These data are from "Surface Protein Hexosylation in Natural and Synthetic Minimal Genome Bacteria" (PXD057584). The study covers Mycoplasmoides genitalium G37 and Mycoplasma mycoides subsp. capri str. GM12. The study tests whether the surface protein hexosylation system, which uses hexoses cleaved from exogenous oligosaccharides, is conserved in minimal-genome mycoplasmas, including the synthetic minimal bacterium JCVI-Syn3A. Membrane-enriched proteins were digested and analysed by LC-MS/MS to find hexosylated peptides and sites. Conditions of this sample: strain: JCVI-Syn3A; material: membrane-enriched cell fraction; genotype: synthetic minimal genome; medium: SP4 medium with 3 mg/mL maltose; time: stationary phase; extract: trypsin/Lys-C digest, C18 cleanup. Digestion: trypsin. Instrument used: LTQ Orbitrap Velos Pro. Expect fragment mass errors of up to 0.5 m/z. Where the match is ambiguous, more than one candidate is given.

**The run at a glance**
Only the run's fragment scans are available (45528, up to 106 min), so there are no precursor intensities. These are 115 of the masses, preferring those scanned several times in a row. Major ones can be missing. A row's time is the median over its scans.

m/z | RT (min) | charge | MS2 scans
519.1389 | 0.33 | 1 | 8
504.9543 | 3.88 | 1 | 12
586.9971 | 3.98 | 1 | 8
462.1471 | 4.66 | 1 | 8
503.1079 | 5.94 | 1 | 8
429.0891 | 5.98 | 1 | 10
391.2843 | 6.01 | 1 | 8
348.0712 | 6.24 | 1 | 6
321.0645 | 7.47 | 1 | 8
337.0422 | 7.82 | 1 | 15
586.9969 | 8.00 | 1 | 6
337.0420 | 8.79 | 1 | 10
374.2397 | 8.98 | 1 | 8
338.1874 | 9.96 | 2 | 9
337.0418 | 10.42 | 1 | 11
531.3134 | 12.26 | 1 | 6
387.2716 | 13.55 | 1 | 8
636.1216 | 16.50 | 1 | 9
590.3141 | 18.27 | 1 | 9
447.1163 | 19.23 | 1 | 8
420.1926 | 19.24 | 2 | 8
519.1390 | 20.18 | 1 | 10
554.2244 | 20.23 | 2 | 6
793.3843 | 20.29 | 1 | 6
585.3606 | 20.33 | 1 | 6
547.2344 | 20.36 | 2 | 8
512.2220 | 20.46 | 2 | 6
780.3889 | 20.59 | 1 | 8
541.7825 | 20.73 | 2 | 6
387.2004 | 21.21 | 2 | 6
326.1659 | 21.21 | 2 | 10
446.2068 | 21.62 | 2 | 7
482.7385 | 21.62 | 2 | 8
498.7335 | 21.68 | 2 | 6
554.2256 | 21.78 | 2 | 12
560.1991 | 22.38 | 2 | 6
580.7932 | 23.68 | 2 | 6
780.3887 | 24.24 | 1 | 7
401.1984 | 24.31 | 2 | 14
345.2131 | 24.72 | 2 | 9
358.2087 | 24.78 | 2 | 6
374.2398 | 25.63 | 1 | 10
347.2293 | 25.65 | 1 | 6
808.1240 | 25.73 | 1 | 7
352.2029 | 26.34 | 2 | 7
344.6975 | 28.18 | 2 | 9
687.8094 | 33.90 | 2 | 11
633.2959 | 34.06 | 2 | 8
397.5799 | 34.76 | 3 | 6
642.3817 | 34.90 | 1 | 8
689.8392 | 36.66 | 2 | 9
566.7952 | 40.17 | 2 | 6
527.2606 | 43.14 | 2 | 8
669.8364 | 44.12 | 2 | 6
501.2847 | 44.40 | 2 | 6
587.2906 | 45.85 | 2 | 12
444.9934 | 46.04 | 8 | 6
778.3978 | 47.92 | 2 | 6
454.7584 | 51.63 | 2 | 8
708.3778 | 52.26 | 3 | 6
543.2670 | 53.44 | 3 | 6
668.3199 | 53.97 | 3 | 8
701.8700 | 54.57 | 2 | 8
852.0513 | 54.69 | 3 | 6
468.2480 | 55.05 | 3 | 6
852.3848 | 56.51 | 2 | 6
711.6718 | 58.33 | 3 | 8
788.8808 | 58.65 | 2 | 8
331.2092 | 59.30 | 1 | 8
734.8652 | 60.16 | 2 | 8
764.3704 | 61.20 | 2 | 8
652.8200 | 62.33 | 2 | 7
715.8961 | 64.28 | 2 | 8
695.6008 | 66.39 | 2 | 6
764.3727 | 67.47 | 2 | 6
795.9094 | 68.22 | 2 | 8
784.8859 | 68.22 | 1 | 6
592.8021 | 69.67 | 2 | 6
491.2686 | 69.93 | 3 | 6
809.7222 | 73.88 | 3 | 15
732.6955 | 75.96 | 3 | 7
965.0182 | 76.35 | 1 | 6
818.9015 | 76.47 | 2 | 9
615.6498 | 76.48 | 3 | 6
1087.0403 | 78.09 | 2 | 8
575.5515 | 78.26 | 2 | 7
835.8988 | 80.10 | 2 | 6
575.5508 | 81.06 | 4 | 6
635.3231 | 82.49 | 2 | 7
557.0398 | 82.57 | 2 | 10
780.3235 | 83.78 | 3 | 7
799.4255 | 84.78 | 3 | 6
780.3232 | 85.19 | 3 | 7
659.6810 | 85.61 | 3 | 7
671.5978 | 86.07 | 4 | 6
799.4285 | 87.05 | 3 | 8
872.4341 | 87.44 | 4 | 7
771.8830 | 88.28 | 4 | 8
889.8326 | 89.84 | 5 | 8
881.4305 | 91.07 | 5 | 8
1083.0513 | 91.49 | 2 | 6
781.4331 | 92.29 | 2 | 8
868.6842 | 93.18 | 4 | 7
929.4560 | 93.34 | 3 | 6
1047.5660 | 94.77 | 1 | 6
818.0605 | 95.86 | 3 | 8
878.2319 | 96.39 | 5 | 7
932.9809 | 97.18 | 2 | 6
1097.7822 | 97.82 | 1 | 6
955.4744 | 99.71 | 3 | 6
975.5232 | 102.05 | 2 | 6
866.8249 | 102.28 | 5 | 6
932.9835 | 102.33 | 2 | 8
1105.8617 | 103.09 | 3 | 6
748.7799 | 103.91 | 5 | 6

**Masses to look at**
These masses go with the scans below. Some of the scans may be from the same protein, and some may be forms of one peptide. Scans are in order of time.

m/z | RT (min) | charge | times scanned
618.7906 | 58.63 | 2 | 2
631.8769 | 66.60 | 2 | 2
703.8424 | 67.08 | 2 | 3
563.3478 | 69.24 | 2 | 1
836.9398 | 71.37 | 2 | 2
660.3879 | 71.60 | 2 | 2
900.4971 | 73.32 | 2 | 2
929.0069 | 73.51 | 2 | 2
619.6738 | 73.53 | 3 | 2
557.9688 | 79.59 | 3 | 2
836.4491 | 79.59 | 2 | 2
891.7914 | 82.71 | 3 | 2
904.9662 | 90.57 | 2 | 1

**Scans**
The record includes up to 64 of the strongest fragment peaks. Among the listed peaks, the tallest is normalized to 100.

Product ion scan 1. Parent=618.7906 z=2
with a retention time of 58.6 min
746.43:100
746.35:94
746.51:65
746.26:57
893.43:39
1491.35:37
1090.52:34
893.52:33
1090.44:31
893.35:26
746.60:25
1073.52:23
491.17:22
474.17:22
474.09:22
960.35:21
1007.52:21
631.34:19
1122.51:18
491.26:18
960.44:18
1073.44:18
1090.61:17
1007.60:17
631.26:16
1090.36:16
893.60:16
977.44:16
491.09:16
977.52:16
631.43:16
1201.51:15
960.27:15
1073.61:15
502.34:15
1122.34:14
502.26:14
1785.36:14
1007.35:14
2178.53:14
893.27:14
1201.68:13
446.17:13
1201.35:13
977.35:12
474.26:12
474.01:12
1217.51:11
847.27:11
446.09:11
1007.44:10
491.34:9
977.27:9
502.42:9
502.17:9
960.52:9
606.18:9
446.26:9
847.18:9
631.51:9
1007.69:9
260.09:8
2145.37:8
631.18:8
Marked peaks: [(260.09, "y2"), (474.17, "b5-NH3"), (491.17, "b5"), (502.34, "y4"), (606.18, "b6"), (631.34, "y5"), (746.43, "y6"), (847.27, "b8-NH3"), (893.43, "y7"), (960.35, "b9-NH3"), (977.44, "b9"), (1007.52, "y8"), (1073.52, "b10-NH3"), (1090.52, "b10"), (1122.51, "y9")]
Possible peptides:
  GGDNFDEEIIK 0.99
Source protein: Chaperone protein DnaK (dnaK, Q6MT06, Mycoplasma mycoides)

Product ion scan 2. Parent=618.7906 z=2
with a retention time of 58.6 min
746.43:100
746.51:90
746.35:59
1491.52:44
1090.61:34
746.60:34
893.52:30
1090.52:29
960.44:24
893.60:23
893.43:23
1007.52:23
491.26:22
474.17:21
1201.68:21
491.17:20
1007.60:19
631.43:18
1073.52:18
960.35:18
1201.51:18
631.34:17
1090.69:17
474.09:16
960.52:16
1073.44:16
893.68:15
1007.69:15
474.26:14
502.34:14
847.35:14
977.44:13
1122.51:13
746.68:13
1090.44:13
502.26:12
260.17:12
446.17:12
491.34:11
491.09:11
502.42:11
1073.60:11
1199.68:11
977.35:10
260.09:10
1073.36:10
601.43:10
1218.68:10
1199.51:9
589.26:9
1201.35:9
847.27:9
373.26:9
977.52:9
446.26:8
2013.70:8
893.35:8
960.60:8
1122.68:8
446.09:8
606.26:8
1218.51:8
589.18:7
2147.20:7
Same precursor as scan 1 and at about the same time. Recurring here: that scan's b10, y2, y4, y5, y6, y7, y8 and y9.
Marked peaks: [(260.17, "y2"), (373.26, "y3"), (474.17, "b5-NH3"), (491.26, "b5"), (502.34, "y4"), (589.26, "b6-NH3"), (606.26, "b6"), (631.43, "y5"), (746.43, "y6"), (847.35, "b8-NH3"), (893.52, "y7"), (960.44, "b9-NH3"), (977.44, "b9"), (1007.52, "y8"), (1073.52, "b10-NH3"), (1090.61, "b10"), (1122.51, "y9")]
Possible peptides:
  GGDNFDEEIIK 0.99
Source protein: Chaperone protein DnaK (dnaK, Q6MT06, Mycoplasma mycoides)

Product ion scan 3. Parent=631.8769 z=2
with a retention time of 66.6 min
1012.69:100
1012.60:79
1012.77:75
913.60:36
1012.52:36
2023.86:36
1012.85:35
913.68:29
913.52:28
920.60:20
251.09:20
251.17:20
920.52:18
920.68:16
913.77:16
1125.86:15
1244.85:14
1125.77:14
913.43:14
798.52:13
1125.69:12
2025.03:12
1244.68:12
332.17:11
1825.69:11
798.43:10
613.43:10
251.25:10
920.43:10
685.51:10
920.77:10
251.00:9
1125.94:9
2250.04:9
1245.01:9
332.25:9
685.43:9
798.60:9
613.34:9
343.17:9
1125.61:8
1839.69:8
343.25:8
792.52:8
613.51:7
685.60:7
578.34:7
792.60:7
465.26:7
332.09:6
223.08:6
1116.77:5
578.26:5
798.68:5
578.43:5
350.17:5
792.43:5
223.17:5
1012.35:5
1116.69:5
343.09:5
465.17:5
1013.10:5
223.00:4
Marked peaks: [(223.08, "a2"), (251.09, "b2"), (332.17, "b3-H2O"), (343.17, "y3"), (350.17, "b3"), (465.26, "b4"), (578.34, "b5"), (685.51, "y6"), (792.52, "b7"), (798.52, "y7"), (913.60, "y8"), (920.60, "b8"), (1012.69, "y9"), (1116.77, "b10"), (1125.86, "y10")]
Possible peptides:
  HLVDLTIQPVK 0.99
Source protein: Chaperone protein DnaK (dnaK, Q6MT06, Mycoplasma mycoides)

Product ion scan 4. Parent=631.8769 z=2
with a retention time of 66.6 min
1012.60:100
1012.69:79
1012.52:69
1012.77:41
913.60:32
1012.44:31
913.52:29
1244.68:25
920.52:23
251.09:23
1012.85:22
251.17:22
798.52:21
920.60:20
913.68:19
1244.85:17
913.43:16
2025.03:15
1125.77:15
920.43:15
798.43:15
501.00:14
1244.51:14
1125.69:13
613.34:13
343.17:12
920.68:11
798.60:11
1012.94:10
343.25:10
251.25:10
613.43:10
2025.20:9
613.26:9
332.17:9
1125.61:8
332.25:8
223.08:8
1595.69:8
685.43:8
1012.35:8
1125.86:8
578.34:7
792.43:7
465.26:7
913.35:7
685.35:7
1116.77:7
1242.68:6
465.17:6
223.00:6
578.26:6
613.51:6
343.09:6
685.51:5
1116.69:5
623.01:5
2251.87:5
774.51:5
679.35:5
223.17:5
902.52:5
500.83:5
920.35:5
The same precursor as scan 3 and at about the same time. Shared peaks include that scan's b8, b10, y3, y6, y7, y8, y9 and y10.
Marked peaks: [(223.08, "a2"), (251.09, "b2"), (332.17, "b3-H2O"), (343.17, "y3"), (465.26, "b4"), (578.34, "b5"), (623.01, "prec-H2O++"), (679.35, "b6"), (685.43, "y6"), (774.51, "b7-H2O"), (792.43, "b7"), (798.52, "y7"), (902.52, "b8-H2O"), (913.60, "y8"), (920.52, "b8"), (1012.60, "y9"), (1116.77, "b10"), (1125.77, "y10")]
Possible peptides:
  HLVDLTIQPVK 0.99
Source protein: Chaperone protein DnaK (dnaK, Q6MT06, Mycoplasma mycoides)

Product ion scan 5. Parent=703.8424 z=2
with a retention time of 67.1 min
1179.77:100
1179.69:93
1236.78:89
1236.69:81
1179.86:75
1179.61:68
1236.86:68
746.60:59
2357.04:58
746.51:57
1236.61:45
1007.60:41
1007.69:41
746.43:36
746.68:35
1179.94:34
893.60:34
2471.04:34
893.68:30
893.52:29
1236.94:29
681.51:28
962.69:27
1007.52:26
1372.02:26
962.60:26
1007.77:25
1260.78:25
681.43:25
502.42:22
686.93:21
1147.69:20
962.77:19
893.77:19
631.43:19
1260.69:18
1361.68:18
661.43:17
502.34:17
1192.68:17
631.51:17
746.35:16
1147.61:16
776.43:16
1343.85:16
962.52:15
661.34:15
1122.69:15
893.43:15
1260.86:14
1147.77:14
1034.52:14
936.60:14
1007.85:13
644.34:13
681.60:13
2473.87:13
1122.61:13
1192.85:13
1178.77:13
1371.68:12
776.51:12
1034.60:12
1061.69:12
Marked peaks: [(502.42, "y4"), (631.43, "y5"), (644.34, "b6-NH3"), (661.43, "b6"), (746.60, "y6"), (776.43, "b7"), (893.60, "y7"), (1007.60, "y8"), (1034.52, "b9"), (1122.69, "y9"), (1147.69, "b10"), (1179.77, "y10"), (1236.78, "y11"), (1260.78, "b11")]
Possible peptides:
  [+57.0215]-LGGDNFDEEIIK 0.35
  none of these 0.65
Source protein: Chaperone protein DnaK (dnaK, Q6MT06, Mycoplasma mycoides), if the peptide is right

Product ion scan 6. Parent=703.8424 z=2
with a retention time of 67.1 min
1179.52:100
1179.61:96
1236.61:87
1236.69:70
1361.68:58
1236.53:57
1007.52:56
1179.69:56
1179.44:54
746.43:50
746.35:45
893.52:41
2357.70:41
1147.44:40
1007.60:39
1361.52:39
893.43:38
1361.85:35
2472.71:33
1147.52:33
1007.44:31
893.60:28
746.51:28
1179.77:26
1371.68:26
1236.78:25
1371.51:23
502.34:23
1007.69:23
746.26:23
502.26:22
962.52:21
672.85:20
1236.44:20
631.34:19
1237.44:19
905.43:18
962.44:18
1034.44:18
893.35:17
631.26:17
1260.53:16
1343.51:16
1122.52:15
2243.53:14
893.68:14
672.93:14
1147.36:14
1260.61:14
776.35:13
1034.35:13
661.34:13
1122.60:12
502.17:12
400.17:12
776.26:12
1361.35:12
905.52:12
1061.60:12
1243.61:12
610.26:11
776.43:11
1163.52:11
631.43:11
Against scan 1, this peptide measures about 170.10 Da heavier. Shared peaks include scan 1's y4, y5, y6, y7, y8 and y9. Moved by the same mass: scan 1's b5 to 661.34 (b6 here), b6 to 776.35 (b7 here), b9 to 1147.44 (b10 here), b10 to 1260.53 (b11 here).
Marked peaks: [(400.17, "b4"), (502.34, "y4"), (631.34, "y5"), (661.34, "b6"), (746.43, "y6"), (776.35, "b7"), (893.52, "y7"), (905.43, "b8"), (1007.52, "y8"), (1034.44, "b9"), (1122.52, "y9"), (1147.44, "b10"), (1179.52, "y10"), (1236.61, "y11"), (1243.61, "b11-NH3"), (1260.53, "b11")]
Possible peptides:
  [+57.0215]-LGGDNFDEEIIK 0.85
  none of these 0.15
Source protein: Chaperone protein DnaK (dnaK, Q6MT06, Mycoplasma mycoides)

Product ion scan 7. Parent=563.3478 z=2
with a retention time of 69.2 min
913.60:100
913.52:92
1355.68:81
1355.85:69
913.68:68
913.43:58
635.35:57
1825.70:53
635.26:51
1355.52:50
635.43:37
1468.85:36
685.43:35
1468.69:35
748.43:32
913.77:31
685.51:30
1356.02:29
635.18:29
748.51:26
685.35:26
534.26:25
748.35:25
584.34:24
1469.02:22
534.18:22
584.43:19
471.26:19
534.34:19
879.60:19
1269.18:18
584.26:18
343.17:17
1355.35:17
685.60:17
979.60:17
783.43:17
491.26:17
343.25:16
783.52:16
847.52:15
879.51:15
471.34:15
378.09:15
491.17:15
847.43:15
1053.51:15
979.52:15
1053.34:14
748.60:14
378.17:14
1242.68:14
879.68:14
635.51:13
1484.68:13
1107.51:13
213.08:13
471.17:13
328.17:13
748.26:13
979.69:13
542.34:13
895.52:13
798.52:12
Compared with scan 3, the neutral mass is about 137.06 Da lighter. Recurring here: that scan's y3, y6, y7 and y8. Moved by the same mass: scan 3's b3 to 213.08 (b2 here), b4 to 328.17 (b3 here), b8 to 783.43 (b7 here), b10 to 979.60 (b9 here).
Marked peaks: [(213.08, "b2"), (328.17, "b3"), (343.17, "y3"), (471.26, "y4"), (542.34, "b5"), (584.34, "y5"), (685.43, "y6"), (783.43, "b7"), (798.52, "y7"), (895.52, "y8-H2O"), (913.60, "y8"), (979.60, "b9")]
Possible peptides:
  LVDLTIQPVK 0.90
Source protein: Chaperone protein DnaK (dnaK, Q6MT06, Mycoplasma mycoides)

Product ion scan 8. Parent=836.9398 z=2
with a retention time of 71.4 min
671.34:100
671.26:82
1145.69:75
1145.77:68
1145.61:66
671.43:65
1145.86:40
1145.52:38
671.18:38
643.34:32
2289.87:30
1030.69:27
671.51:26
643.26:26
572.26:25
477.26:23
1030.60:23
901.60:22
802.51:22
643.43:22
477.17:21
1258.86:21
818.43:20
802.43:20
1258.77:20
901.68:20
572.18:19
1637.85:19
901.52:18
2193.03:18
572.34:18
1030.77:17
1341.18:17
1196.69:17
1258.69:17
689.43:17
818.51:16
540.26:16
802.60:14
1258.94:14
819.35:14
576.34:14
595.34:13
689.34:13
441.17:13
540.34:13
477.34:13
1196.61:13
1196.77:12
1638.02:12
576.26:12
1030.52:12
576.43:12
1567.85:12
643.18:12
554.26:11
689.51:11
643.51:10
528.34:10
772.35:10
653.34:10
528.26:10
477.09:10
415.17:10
Marked peaks: [(415.17, "b4"), (477.26, "y5"), (528.34, "b5"), (576.34, "y6"), (643.34, "b6"), (671.34, "y7-H2O"), (689.43, "y7"), (772.35, "b7"), (802.51, "y8"), (901.60, "y9"), (1030.69, "y10"), (1145.69, "y11"), (1196.69, "b11"), (1258.86, "y12")]
Possible peptides:
  TPSEIN[+0.9840]EVLLVGGSTR 0.98
Source protein: Chaperone protein DnaK (dnaK, Q6MT06, Mycoplasma mycoides)

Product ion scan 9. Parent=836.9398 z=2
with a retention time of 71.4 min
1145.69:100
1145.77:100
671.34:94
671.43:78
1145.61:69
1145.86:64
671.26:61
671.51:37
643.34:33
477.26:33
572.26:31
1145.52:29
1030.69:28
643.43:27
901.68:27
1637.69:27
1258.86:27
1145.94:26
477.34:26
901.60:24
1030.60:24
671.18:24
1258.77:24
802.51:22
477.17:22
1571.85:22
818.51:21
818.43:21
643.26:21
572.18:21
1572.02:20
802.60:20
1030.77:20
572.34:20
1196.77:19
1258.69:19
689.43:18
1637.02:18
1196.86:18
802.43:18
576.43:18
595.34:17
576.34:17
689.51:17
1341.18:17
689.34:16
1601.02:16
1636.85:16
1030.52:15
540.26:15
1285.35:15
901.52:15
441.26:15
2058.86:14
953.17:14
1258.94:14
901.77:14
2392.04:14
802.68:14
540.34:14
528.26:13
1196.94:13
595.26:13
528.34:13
Same precursor as scan 8 and at about the same time. Shared peaks include that scan's y5, y6, y7, y8, y9, y10, y11 and y12.
Marked peaks: [(477.26, "y5"), (528.26, "b5"), (576.43, "y6"), (643.34, "b6"), (671.43, "y7-H2O"), (689.43, "y7"), (802.51, "y8"), (901.68, "y9"), (1030.69, "y10"), (1145.69, "y11"), (1196.77, "b11"), (1258.86, "y12"), (1571.85, "y15")]
Possible peptides:
  TPSEIN[+0.9840]EVLLVGGSTR 0.99
Source protein: Chaperone protein DnaK (dnaK, Q6MT06, Mycoplasma mycoides)

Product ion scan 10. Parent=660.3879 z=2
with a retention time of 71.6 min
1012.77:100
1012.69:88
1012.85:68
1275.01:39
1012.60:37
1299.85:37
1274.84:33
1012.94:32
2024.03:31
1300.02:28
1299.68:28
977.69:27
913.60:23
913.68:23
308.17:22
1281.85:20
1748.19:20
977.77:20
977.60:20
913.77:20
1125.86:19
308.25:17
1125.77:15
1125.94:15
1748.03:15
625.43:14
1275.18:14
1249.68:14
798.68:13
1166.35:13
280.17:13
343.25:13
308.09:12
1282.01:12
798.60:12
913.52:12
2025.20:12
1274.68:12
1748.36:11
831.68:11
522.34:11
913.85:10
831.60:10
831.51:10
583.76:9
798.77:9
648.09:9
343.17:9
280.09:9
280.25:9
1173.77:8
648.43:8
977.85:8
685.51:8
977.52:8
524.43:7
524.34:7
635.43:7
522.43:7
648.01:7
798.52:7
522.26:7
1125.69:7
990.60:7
Marked peaks: [(280.17, "a2"), (308.17, "b2"), (343.25, "y3"), (522.34, "b4"), (635.43, "b5"), (685.51, "y6"), (798.68, "y7"), (831.68, "b7-H2O"), (913.60, "y8"), (977.69, "b8"), (1012.77, "y9"), (1125.86, "y10"), (1173.77, "b10")]
Possible peptides:
  H[+57.0215]LVDLTIQPVK 0.20
  [+57.0215]-HLVDLTIQPVK 0.20
  none of these 0.60
Source protein: Chaperone protein DnaK (dnaK, Q6MT06, Mycoplasma mycoides), if the peptide is right

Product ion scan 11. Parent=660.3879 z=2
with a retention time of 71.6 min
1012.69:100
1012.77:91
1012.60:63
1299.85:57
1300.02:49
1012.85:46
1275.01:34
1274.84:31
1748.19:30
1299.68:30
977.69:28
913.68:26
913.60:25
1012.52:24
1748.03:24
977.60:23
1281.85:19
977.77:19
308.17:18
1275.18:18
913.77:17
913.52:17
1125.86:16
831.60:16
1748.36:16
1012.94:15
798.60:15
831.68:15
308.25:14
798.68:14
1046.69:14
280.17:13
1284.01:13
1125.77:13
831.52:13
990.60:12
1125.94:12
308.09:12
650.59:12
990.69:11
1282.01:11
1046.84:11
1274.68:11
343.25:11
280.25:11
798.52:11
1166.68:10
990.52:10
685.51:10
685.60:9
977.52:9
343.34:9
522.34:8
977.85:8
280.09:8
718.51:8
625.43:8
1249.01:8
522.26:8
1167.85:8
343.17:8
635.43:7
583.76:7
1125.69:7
Marked peaks: [(280.17, "a2"), (308.17, "b2"), (343.25, "y3"), (522.34, "b4"), (635.43, "b5"), (685.51, "y6"), (718.51, "b6-H2O"), (798.60, "y7"), (831.60, "b7-H2O"), (913.68, "y8"), (977.69, "b8"), (1012.69, "y9"), (1046.69, "a9"), (1125.86, "y10")]
Possible peptides:
  [+57.0215]-HLVDLTIQPVK 0.20
  H[+57.0215]LVDLTIQPVK 0.20
  none of these 0.60
Source protein: Chaperone protein DnaK (dnaK, Q6MT06, Mycoplasma mycoides), if the peptide is right

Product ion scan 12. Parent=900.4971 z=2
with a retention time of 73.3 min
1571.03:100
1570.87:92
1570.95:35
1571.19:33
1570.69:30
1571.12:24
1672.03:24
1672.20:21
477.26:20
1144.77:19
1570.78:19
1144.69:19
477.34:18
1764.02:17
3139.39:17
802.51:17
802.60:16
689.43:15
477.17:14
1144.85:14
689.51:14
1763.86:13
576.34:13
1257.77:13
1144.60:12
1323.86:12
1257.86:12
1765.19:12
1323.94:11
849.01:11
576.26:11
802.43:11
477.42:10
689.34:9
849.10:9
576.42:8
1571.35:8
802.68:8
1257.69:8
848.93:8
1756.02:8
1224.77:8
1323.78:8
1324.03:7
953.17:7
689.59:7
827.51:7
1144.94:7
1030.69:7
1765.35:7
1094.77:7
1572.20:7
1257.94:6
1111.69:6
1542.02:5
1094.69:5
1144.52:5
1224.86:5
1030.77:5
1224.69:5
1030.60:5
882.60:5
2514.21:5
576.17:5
Compared with scan 8, the neutral mass is about 127.11 Da heavier. Shared peaks include scan 8's y5, y6, y7, y8 and y10. Shifted by that mass: scan 8's b11 to 1323.86 (b12 here).
Marked peaks: [(477.26, "y5"), (576.34, "y6"), (689.43, "y7"), (802.51, "y8"), (827.51, "y16-H2O++"), (882.60, "b8-NH3"), (1030.69, "y10"), (1094.77, "b10-NH3"), (1111.69, "b10"), (1144.77, "y11"), (1224.77, "b11"), (1257.77, "y12"), (1323.86, "b12"), (1571.03, "y15"), (1672.03, "y16")]
Possible peptides:
  KTPSEINEVLLVGGSTR 0.99
Source protein: Chaperone protein DnaK (dnaK, Q6MT06, Mycoplasma mycoides)

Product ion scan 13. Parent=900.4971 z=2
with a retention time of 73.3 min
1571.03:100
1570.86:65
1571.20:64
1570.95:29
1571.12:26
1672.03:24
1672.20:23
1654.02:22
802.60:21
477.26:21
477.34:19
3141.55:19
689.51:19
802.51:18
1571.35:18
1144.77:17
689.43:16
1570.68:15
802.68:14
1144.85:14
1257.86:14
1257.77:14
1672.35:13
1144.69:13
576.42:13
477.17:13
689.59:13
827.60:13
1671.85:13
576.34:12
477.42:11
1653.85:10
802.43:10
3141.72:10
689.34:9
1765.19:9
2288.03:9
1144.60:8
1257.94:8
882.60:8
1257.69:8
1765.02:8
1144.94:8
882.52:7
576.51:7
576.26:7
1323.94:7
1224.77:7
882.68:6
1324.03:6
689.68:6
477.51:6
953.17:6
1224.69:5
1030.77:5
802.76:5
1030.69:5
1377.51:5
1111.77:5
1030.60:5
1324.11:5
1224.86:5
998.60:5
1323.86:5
Same precursor as scan 12 and at about the same time. Recurring here: scan 12's y6, y7, y8, y10, y11, y12, y15 and y16.
Marked peaks: [(477.26, "y5"), (576.42, "y6"), (689.51, "y7"), (802.60, "y8"), (827.60, "y16-H2O++"), (882.60, "b8-NH3"), (998.60, "b9"), (1030.77, "y10"), (1111.77, "b10"), (1144.77, "y11"), (1224.77, "b11"), (1257.86, "y12"), (1323.94, "b12"), (1571.03, "y15"), (1654.02, "y16-H2O"), (1672.03, "y16")]
Possible peptides:
  KTPSEINEVLLVGGSTR 0.99
Source protein: Chaperone protein DnaK (dnaK, Q6MT06, Mycoplasma mycoides)

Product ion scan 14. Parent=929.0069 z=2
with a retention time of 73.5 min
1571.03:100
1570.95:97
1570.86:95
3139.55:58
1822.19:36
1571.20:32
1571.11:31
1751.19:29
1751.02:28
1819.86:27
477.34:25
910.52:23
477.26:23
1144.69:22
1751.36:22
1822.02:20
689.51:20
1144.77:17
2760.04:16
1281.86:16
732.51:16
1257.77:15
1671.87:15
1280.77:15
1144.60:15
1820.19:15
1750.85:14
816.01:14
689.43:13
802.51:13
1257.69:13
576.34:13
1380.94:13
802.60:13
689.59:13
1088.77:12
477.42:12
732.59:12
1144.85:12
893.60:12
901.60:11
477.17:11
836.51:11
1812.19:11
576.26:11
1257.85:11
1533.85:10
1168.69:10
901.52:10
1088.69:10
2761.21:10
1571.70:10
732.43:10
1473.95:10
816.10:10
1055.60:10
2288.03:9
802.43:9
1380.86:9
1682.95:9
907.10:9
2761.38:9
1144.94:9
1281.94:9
Compared with scan 12, the neutral mass is about 57.02 Da heavier. Recurring here: that scan's y5, y6, y7, y8, y11, y12, y15 and y16. Shifted by that mass: that scan's b10 to 1168.69, b11 to 1281.86, b12 to 1380.94.
Marked peaks: [(477.34, "y5"), (576.34, "y6"), (689.51, "y7"), (802.51, "y8"), (836.51, "y16++"), (901.60, "y9"), (1055.60, "b9"), (1144.69, "y11"), (1168.69, "b10"), (1257.77, "y12"), (1281.86, "b11"), (1380.94, "b12"), (1473.95, "y14"), (1571.03, "y15"), (1671.87, "y16"), (1682.95, "b16")]
Possible peptides:
  [+57.0215]-KTPSEINEVLLVGGSTR 0.80
  K[+57.0215]TPSEINEVLLVGGSTR 0.10
Source protein: Chaperone protein DnaK (dnaK, Q6MT06, Mycoplasma mycoides)

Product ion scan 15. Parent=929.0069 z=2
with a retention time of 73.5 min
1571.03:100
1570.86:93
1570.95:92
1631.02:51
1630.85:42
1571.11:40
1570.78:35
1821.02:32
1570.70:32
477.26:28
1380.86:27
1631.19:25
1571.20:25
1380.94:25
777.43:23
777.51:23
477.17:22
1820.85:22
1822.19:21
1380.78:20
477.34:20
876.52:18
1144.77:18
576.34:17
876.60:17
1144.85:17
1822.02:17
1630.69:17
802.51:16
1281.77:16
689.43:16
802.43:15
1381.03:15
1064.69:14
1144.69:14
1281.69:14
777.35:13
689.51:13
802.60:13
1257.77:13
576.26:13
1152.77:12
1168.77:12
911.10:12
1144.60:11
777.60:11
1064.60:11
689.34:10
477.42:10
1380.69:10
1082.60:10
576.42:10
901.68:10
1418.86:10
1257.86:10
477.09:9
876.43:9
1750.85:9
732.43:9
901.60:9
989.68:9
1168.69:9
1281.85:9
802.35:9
Relative to scan 12, the neutral mass is about 57.02 Da heavier. The peaks in common include that scan's y5, y6, y7, y8, y11, y12 and y15. Shifted by that mass: that scan's b10 to 1168.77, b11 to 1281.77, b12 to 1380.86.
Marked peaks: [(477.26, "y5"), (576.34, "y6"), (689.43, "y7"), (802.51, "y8"), (901.68, "y9"), (1144.77, "y11"), (1168.77, "b10"), (1257.77, "y12"), (1281.77, "b11"), (1380.86, "b12"), (1571.03, "y15")]
Possible peptides:
  [+57.0215]-KTPSEINEVLLVGGSTR 0.55
  K[+57.0215]TPSEINEVLLVGGSTR 0.10
  none of these 0.35
Source protein: Chaperone protein DnaK (dnaK, Q6MT06, Mycoplasma mycoides), if the peptide is right

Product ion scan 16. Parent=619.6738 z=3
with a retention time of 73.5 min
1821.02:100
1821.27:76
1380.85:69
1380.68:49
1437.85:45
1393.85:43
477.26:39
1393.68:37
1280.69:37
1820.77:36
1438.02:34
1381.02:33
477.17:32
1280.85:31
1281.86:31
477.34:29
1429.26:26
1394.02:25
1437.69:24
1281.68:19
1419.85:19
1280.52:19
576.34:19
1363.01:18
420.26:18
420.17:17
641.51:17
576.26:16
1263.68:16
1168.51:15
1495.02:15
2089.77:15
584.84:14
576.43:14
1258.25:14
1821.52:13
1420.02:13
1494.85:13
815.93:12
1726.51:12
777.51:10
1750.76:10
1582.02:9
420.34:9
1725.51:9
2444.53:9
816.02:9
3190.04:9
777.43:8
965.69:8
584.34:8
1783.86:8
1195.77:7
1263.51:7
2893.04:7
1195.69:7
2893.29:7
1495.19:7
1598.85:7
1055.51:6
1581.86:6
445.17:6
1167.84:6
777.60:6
Marked peaks: [(420.26, "y4"), (477.26, "y5"), (576.34, "y6"), (584.84, "b10++"), (641.51, "b11++"), (1055.51, "b9"), (1168.51, "b10"), (1263.68, "b11-H2O"), (1380.85, "b12"), (1419.85, "b13-H2O"), (1437.85, "b13"), (1495.02, "b14"), (1582.02, "b15")]
Possible peptides:
  [+57.0215]-KTPSEINEVLLVGGSTR 0.15
  KTPSEINE[+57.0215]VLLVGGSTR 0.05
  KTPSE[+57.0215]INEVLLVGGSTR 0.05
  none of these 0.75
Source protein: Chaperone protein DnaK (dnaK, Q6MT06, Mycoplasma mycoides), if the peptide is right

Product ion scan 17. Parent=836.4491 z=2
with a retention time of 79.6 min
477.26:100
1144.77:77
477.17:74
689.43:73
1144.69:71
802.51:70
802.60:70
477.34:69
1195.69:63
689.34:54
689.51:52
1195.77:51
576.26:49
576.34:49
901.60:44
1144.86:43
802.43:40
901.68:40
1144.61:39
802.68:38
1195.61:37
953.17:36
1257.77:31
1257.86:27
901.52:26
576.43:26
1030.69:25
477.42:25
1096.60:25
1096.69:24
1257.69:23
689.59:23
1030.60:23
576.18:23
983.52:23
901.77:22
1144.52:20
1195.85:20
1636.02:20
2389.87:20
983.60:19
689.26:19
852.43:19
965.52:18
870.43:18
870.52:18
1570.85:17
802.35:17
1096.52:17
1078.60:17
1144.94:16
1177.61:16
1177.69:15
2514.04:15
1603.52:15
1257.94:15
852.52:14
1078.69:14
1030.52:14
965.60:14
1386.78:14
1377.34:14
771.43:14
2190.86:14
Relative to scan 8, the neutral mass is about 0.98 Da lighter. Recurring here: scan 8's y5, y6, y7, y8, y9 and y10.
Marked peaks: [(477.26, "y5"), (576.26, "y6"), (689.43, "y7"), (771.43, "b7"), (802.51, "y8"), (852.43, "b8-H2O"), (870.43, "b8"), (901.60, "y9"), (965.52, "b9-H2O"), (983.52, "b9"), (1030.69, "y10"), (1078.60, "b10-H2O"), (1096.60, "b10"), (1144.77, "y11"), (1177.61, "b11-H2O"), (1195.69, "b11"), (1257.77, "y12"), (1386.78, "y13"), (1570.85, "y15")]
Possible peptides:
  TPSEINEVLLVGGSTR 0.99
Source protein: Chaperone protein DnaK (dnaK, Q6MT06, Mycoplasma mycoides)

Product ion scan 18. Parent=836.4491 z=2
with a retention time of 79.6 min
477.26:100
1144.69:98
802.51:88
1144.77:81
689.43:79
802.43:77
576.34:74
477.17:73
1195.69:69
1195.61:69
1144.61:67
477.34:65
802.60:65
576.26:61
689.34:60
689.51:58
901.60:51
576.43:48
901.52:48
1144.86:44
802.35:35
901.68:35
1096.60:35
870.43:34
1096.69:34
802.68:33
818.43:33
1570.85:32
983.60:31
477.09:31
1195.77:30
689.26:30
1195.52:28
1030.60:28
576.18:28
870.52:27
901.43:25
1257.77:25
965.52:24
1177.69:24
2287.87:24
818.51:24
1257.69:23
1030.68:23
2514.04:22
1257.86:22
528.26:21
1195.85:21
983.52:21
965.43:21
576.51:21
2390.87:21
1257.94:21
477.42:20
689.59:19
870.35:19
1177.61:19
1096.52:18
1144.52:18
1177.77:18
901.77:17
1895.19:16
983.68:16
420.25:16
Same precursor as scan 17 and at about the same time. Shared peaks include scan 17's y6, y7, y8, y9, y10, y11, y12 and y15.
Marked peaks: [(420.25, "y4"), (477.26, "y5"), (528.26, "b5"), (576.34, "y6"), (689.43, "y7"), (802.51, "y8"), (870.43, "b8"), (901.60, "y9"), (965.52, "b9-H2O"), (983.60, "b9"), (1030.60, "y10"), (1096.60, "b10"), (1144.69, "y11"), (1177.69, "b11-H2O"), (1195.69, "b11"), (1257.77, "y12"), (1570.85, "y15")]
Possible peptides:
  TPSEINEVLLVGGSTR 0.99
Source protein: Chaperone protein DnaK (dnaK, Q6MT06, Mycoplasma mycoides)

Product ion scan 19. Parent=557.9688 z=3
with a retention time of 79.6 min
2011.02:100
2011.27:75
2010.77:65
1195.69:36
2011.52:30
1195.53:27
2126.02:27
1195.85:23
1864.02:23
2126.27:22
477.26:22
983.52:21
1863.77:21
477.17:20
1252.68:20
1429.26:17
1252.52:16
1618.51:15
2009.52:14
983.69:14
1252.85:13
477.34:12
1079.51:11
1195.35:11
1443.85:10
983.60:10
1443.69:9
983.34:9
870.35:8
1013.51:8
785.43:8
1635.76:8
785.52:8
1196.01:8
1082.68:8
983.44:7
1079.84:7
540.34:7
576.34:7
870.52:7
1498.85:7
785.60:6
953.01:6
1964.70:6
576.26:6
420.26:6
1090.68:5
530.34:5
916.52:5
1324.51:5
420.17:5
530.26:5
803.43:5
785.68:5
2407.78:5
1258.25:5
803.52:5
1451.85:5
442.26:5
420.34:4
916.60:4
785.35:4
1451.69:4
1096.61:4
The same neutral mass as scan 17, at another charge and at about the same time. Shared peaks include that scan's b8, b9, b10, b11, y5 and y6.
Marked peaks: [(420.26, "y4"), (442.26, "y9-H2O++"), (477.26, "y5"), (576.34, "y6"), (785.52, "y8-NH3"), (870.35, "b8"), (983.52, "b9"), (1013.51, "y10-NH3"), (1079.51, "b10-NH3"), (1096.61, "b10"), (1195.69, "b11"), (1252.68, "b12")]
Possible peptides:
  TPSEINEVLLVGGSTR 0.90
Source protein: Chaperone protein DnaK (dnaK, Q6MT06, Mycoplasma mycoides)

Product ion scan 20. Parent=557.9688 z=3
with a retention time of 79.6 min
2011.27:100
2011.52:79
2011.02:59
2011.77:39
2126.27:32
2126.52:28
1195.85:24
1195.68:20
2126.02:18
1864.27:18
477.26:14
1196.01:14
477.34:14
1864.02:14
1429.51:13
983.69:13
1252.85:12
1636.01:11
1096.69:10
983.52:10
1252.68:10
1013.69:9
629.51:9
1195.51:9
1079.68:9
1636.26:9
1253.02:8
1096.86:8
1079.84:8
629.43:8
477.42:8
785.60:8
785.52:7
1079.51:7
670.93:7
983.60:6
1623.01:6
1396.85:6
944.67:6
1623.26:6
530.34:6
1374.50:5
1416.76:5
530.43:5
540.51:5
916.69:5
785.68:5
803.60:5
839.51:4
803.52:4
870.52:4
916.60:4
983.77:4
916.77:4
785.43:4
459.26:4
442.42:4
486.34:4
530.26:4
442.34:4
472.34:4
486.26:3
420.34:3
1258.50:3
Same precursor as scan 19 and at about the same time. The peaks in common include scan 19's b8, b9, b10, b11, b12, y4 and y5.
Marked peaks: [(420.34, "y4"), (442.42, "y9-H2O++"), (459.26, "y5-H2O"), (477.26, "y5"), (629.51, "y12++"), (785.60, "y8-NH3"), (870.52, "b8"), (983.69, "b9"), (1013.69, "y10-NH3"), (1079.68, "b10-NH3"), (1096.69, "b10"), (1195.85, "b11"), (1252.85, "b12"), (1396.85, "b14")]
Possible peptides:
  TPSEINEVLLVGGSTR 0.90
Source protein: Chaperone protein DnaK (dnaK, Q6MT06, Mycoplasma mycoides)

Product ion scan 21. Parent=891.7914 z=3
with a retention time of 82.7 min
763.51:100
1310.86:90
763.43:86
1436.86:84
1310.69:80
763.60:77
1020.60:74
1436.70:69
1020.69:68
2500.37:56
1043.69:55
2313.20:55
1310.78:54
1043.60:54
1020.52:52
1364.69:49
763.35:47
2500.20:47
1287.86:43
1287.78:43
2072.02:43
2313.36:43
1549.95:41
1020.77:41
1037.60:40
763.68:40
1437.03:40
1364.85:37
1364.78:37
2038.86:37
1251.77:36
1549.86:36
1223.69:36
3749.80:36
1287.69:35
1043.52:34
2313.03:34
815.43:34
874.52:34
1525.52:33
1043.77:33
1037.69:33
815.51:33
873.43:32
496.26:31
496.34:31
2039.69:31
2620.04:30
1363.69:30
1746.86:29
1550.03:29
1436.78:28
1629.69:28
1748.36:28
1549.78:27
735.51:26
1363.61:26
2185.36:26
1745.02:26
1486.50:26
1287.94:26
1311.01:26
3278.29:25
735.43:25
Marked peaks: [(815.43, "y7"), (873.43, "b16++"), (1043.69, "y9"), (1310.86, "y12"), (1363.69, "b12"), (2072.02, "b19"), (2185.36, "b20"), (2313.20, "b21")]
Possible peptides:
  RTQIFSTATDNQPAVDINVLQGER 0.90
Source protein: Chaperone protein DnaK (dnaK, Q6MT06, Mycoplasma mycoides)

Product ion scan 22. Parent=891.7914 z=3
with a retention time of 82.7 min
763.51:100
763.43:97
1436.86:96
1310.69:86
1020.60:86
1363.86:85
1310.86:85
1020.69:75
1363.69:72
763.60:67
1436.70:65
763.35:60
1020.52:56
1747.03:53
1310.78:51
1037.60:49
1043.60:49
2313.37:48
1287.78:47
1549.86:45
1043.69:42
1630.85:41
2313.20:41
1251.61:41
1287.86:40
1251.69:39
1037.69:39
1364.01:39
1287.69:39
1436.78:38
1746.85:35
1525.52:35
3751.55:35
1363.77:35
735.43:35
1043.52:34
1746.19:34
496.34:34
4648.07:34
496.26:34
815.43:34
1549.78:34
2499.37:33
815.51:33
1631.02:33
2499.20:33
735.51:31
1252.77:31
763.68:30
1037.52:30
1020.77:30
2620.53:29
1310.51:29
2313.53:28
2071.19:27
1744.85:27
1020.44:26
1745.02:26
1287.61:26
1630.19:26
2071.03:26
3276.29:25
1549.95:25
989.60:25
Same precursor as scan 21 and at about the same time. Recurring here: scan 21's b12, b21, y7, y9 and y12.
Marked peaks: [(815.43, "y7"), (989.60, "b9-NH3"), (1043.60, "y9"), (1310.69, "y12"), (1363.86, "b12"), (1630.85, "b15"), (2313.37, "b21"), (2499.37, "b23")]
Possible peptides:
  RTQIFSTATDNQPAVDINVLQGER 0.90
Source protein: Chaperone protein DnaK (dnaK, Q6MT06, Mycoplasma mycoides)

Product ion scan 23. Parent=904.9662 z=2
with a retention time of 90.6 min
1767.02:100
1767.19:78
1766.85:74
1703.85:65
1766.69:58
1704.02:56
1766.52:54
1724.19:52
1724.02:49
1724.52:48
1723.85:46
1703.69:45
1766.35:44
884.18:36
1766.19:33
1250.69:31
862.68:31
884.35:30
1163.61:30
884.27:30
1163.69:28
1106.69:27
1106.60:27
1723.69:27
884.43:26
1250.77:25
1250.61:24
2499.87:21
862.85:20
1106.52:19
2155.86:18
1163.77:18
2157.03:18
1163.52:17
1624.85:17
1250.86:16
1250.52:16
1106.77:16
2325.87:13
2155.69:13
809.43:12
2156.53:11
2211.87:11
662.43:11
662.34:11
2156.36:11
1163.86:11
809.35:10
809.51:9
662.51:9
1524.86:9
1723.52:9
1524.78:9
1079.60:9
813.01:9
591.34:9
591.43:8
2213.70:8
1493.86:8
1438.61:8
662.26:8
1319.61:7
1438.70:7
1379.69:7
Marked peaks: [(591.34, "y5"), (662.43, "y6"), (809.43, "y7"), (813.01, "y15++"), (1106.69, "y10"), (1163.61, "y11"), (1250.69, "y12"), (1319.61, "b13"), (1379.69, "y13"), (1493.86, "y14"), (1624.85, "y15")]
Possible peptides:
  IAMNESGPISFATTLTR 0.90
Source protein: Chaperone protein DnaK (dnaK, Q6MT06, Mycoplasma mycoides)

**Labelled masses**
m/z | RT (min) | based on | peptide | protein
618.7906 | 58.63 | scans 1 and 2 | GGDNFDEEIIK | dnaK
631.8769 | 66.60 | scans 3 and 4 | HLVDLTIQPVK | dnaK
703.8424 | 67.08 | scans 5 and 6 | [+57.0215]-LGGDNFDEEIIK | dnaK
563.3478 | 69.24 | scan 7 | LVDLTIQPVK | dnaK
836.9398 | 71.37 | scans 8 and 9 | TPSEIN[+0.9840]EVLLVGGSTR | dnaK
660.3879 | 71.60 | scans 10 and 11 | [+57.0215]-HLVDLTIQPVK (only a guess) | dnaK, if the peptide is right
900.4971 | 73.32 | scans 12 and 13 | KTPSEINEVLLVGGSTR | dnaK
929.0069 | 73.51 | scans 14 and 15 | [+57.0215]-KTPSEINEVLLVGGSTR (site uncertain) | dnaK
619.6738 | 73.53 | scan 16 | [+57.0215]-KTPSEINEVLLVGGSTR (only a guess) | dnaK, if the peptide is right
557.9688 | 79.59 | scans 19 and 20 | TPSEINEVLLVGGSTR | dnaK
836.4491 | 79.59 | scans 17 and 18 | TPSEINEVLLVGGSTR | dnaK
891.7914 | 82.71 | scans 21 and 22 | RTQIFSTATDNQPAVDINVLQGER | dnaK
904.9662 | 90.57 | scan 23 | IAMNESGPISFATTLTR | dnaK

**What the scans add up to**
- Scans 1, 2, 3, 4, 6, 7, 8, 9, 12, 13, 14, 17, 18, 19, 20, 21, 22 and 23: 8 peptides of Chaperone protein DnaK (dnaK, Q6MT06, Mycoplasma mycoides). These scans cover residues 199-210, 258-274, 283-293, 301-317 and 394-417 of its 591 residues. Scans 5, 10, 11, 15 and 16 may belong here too.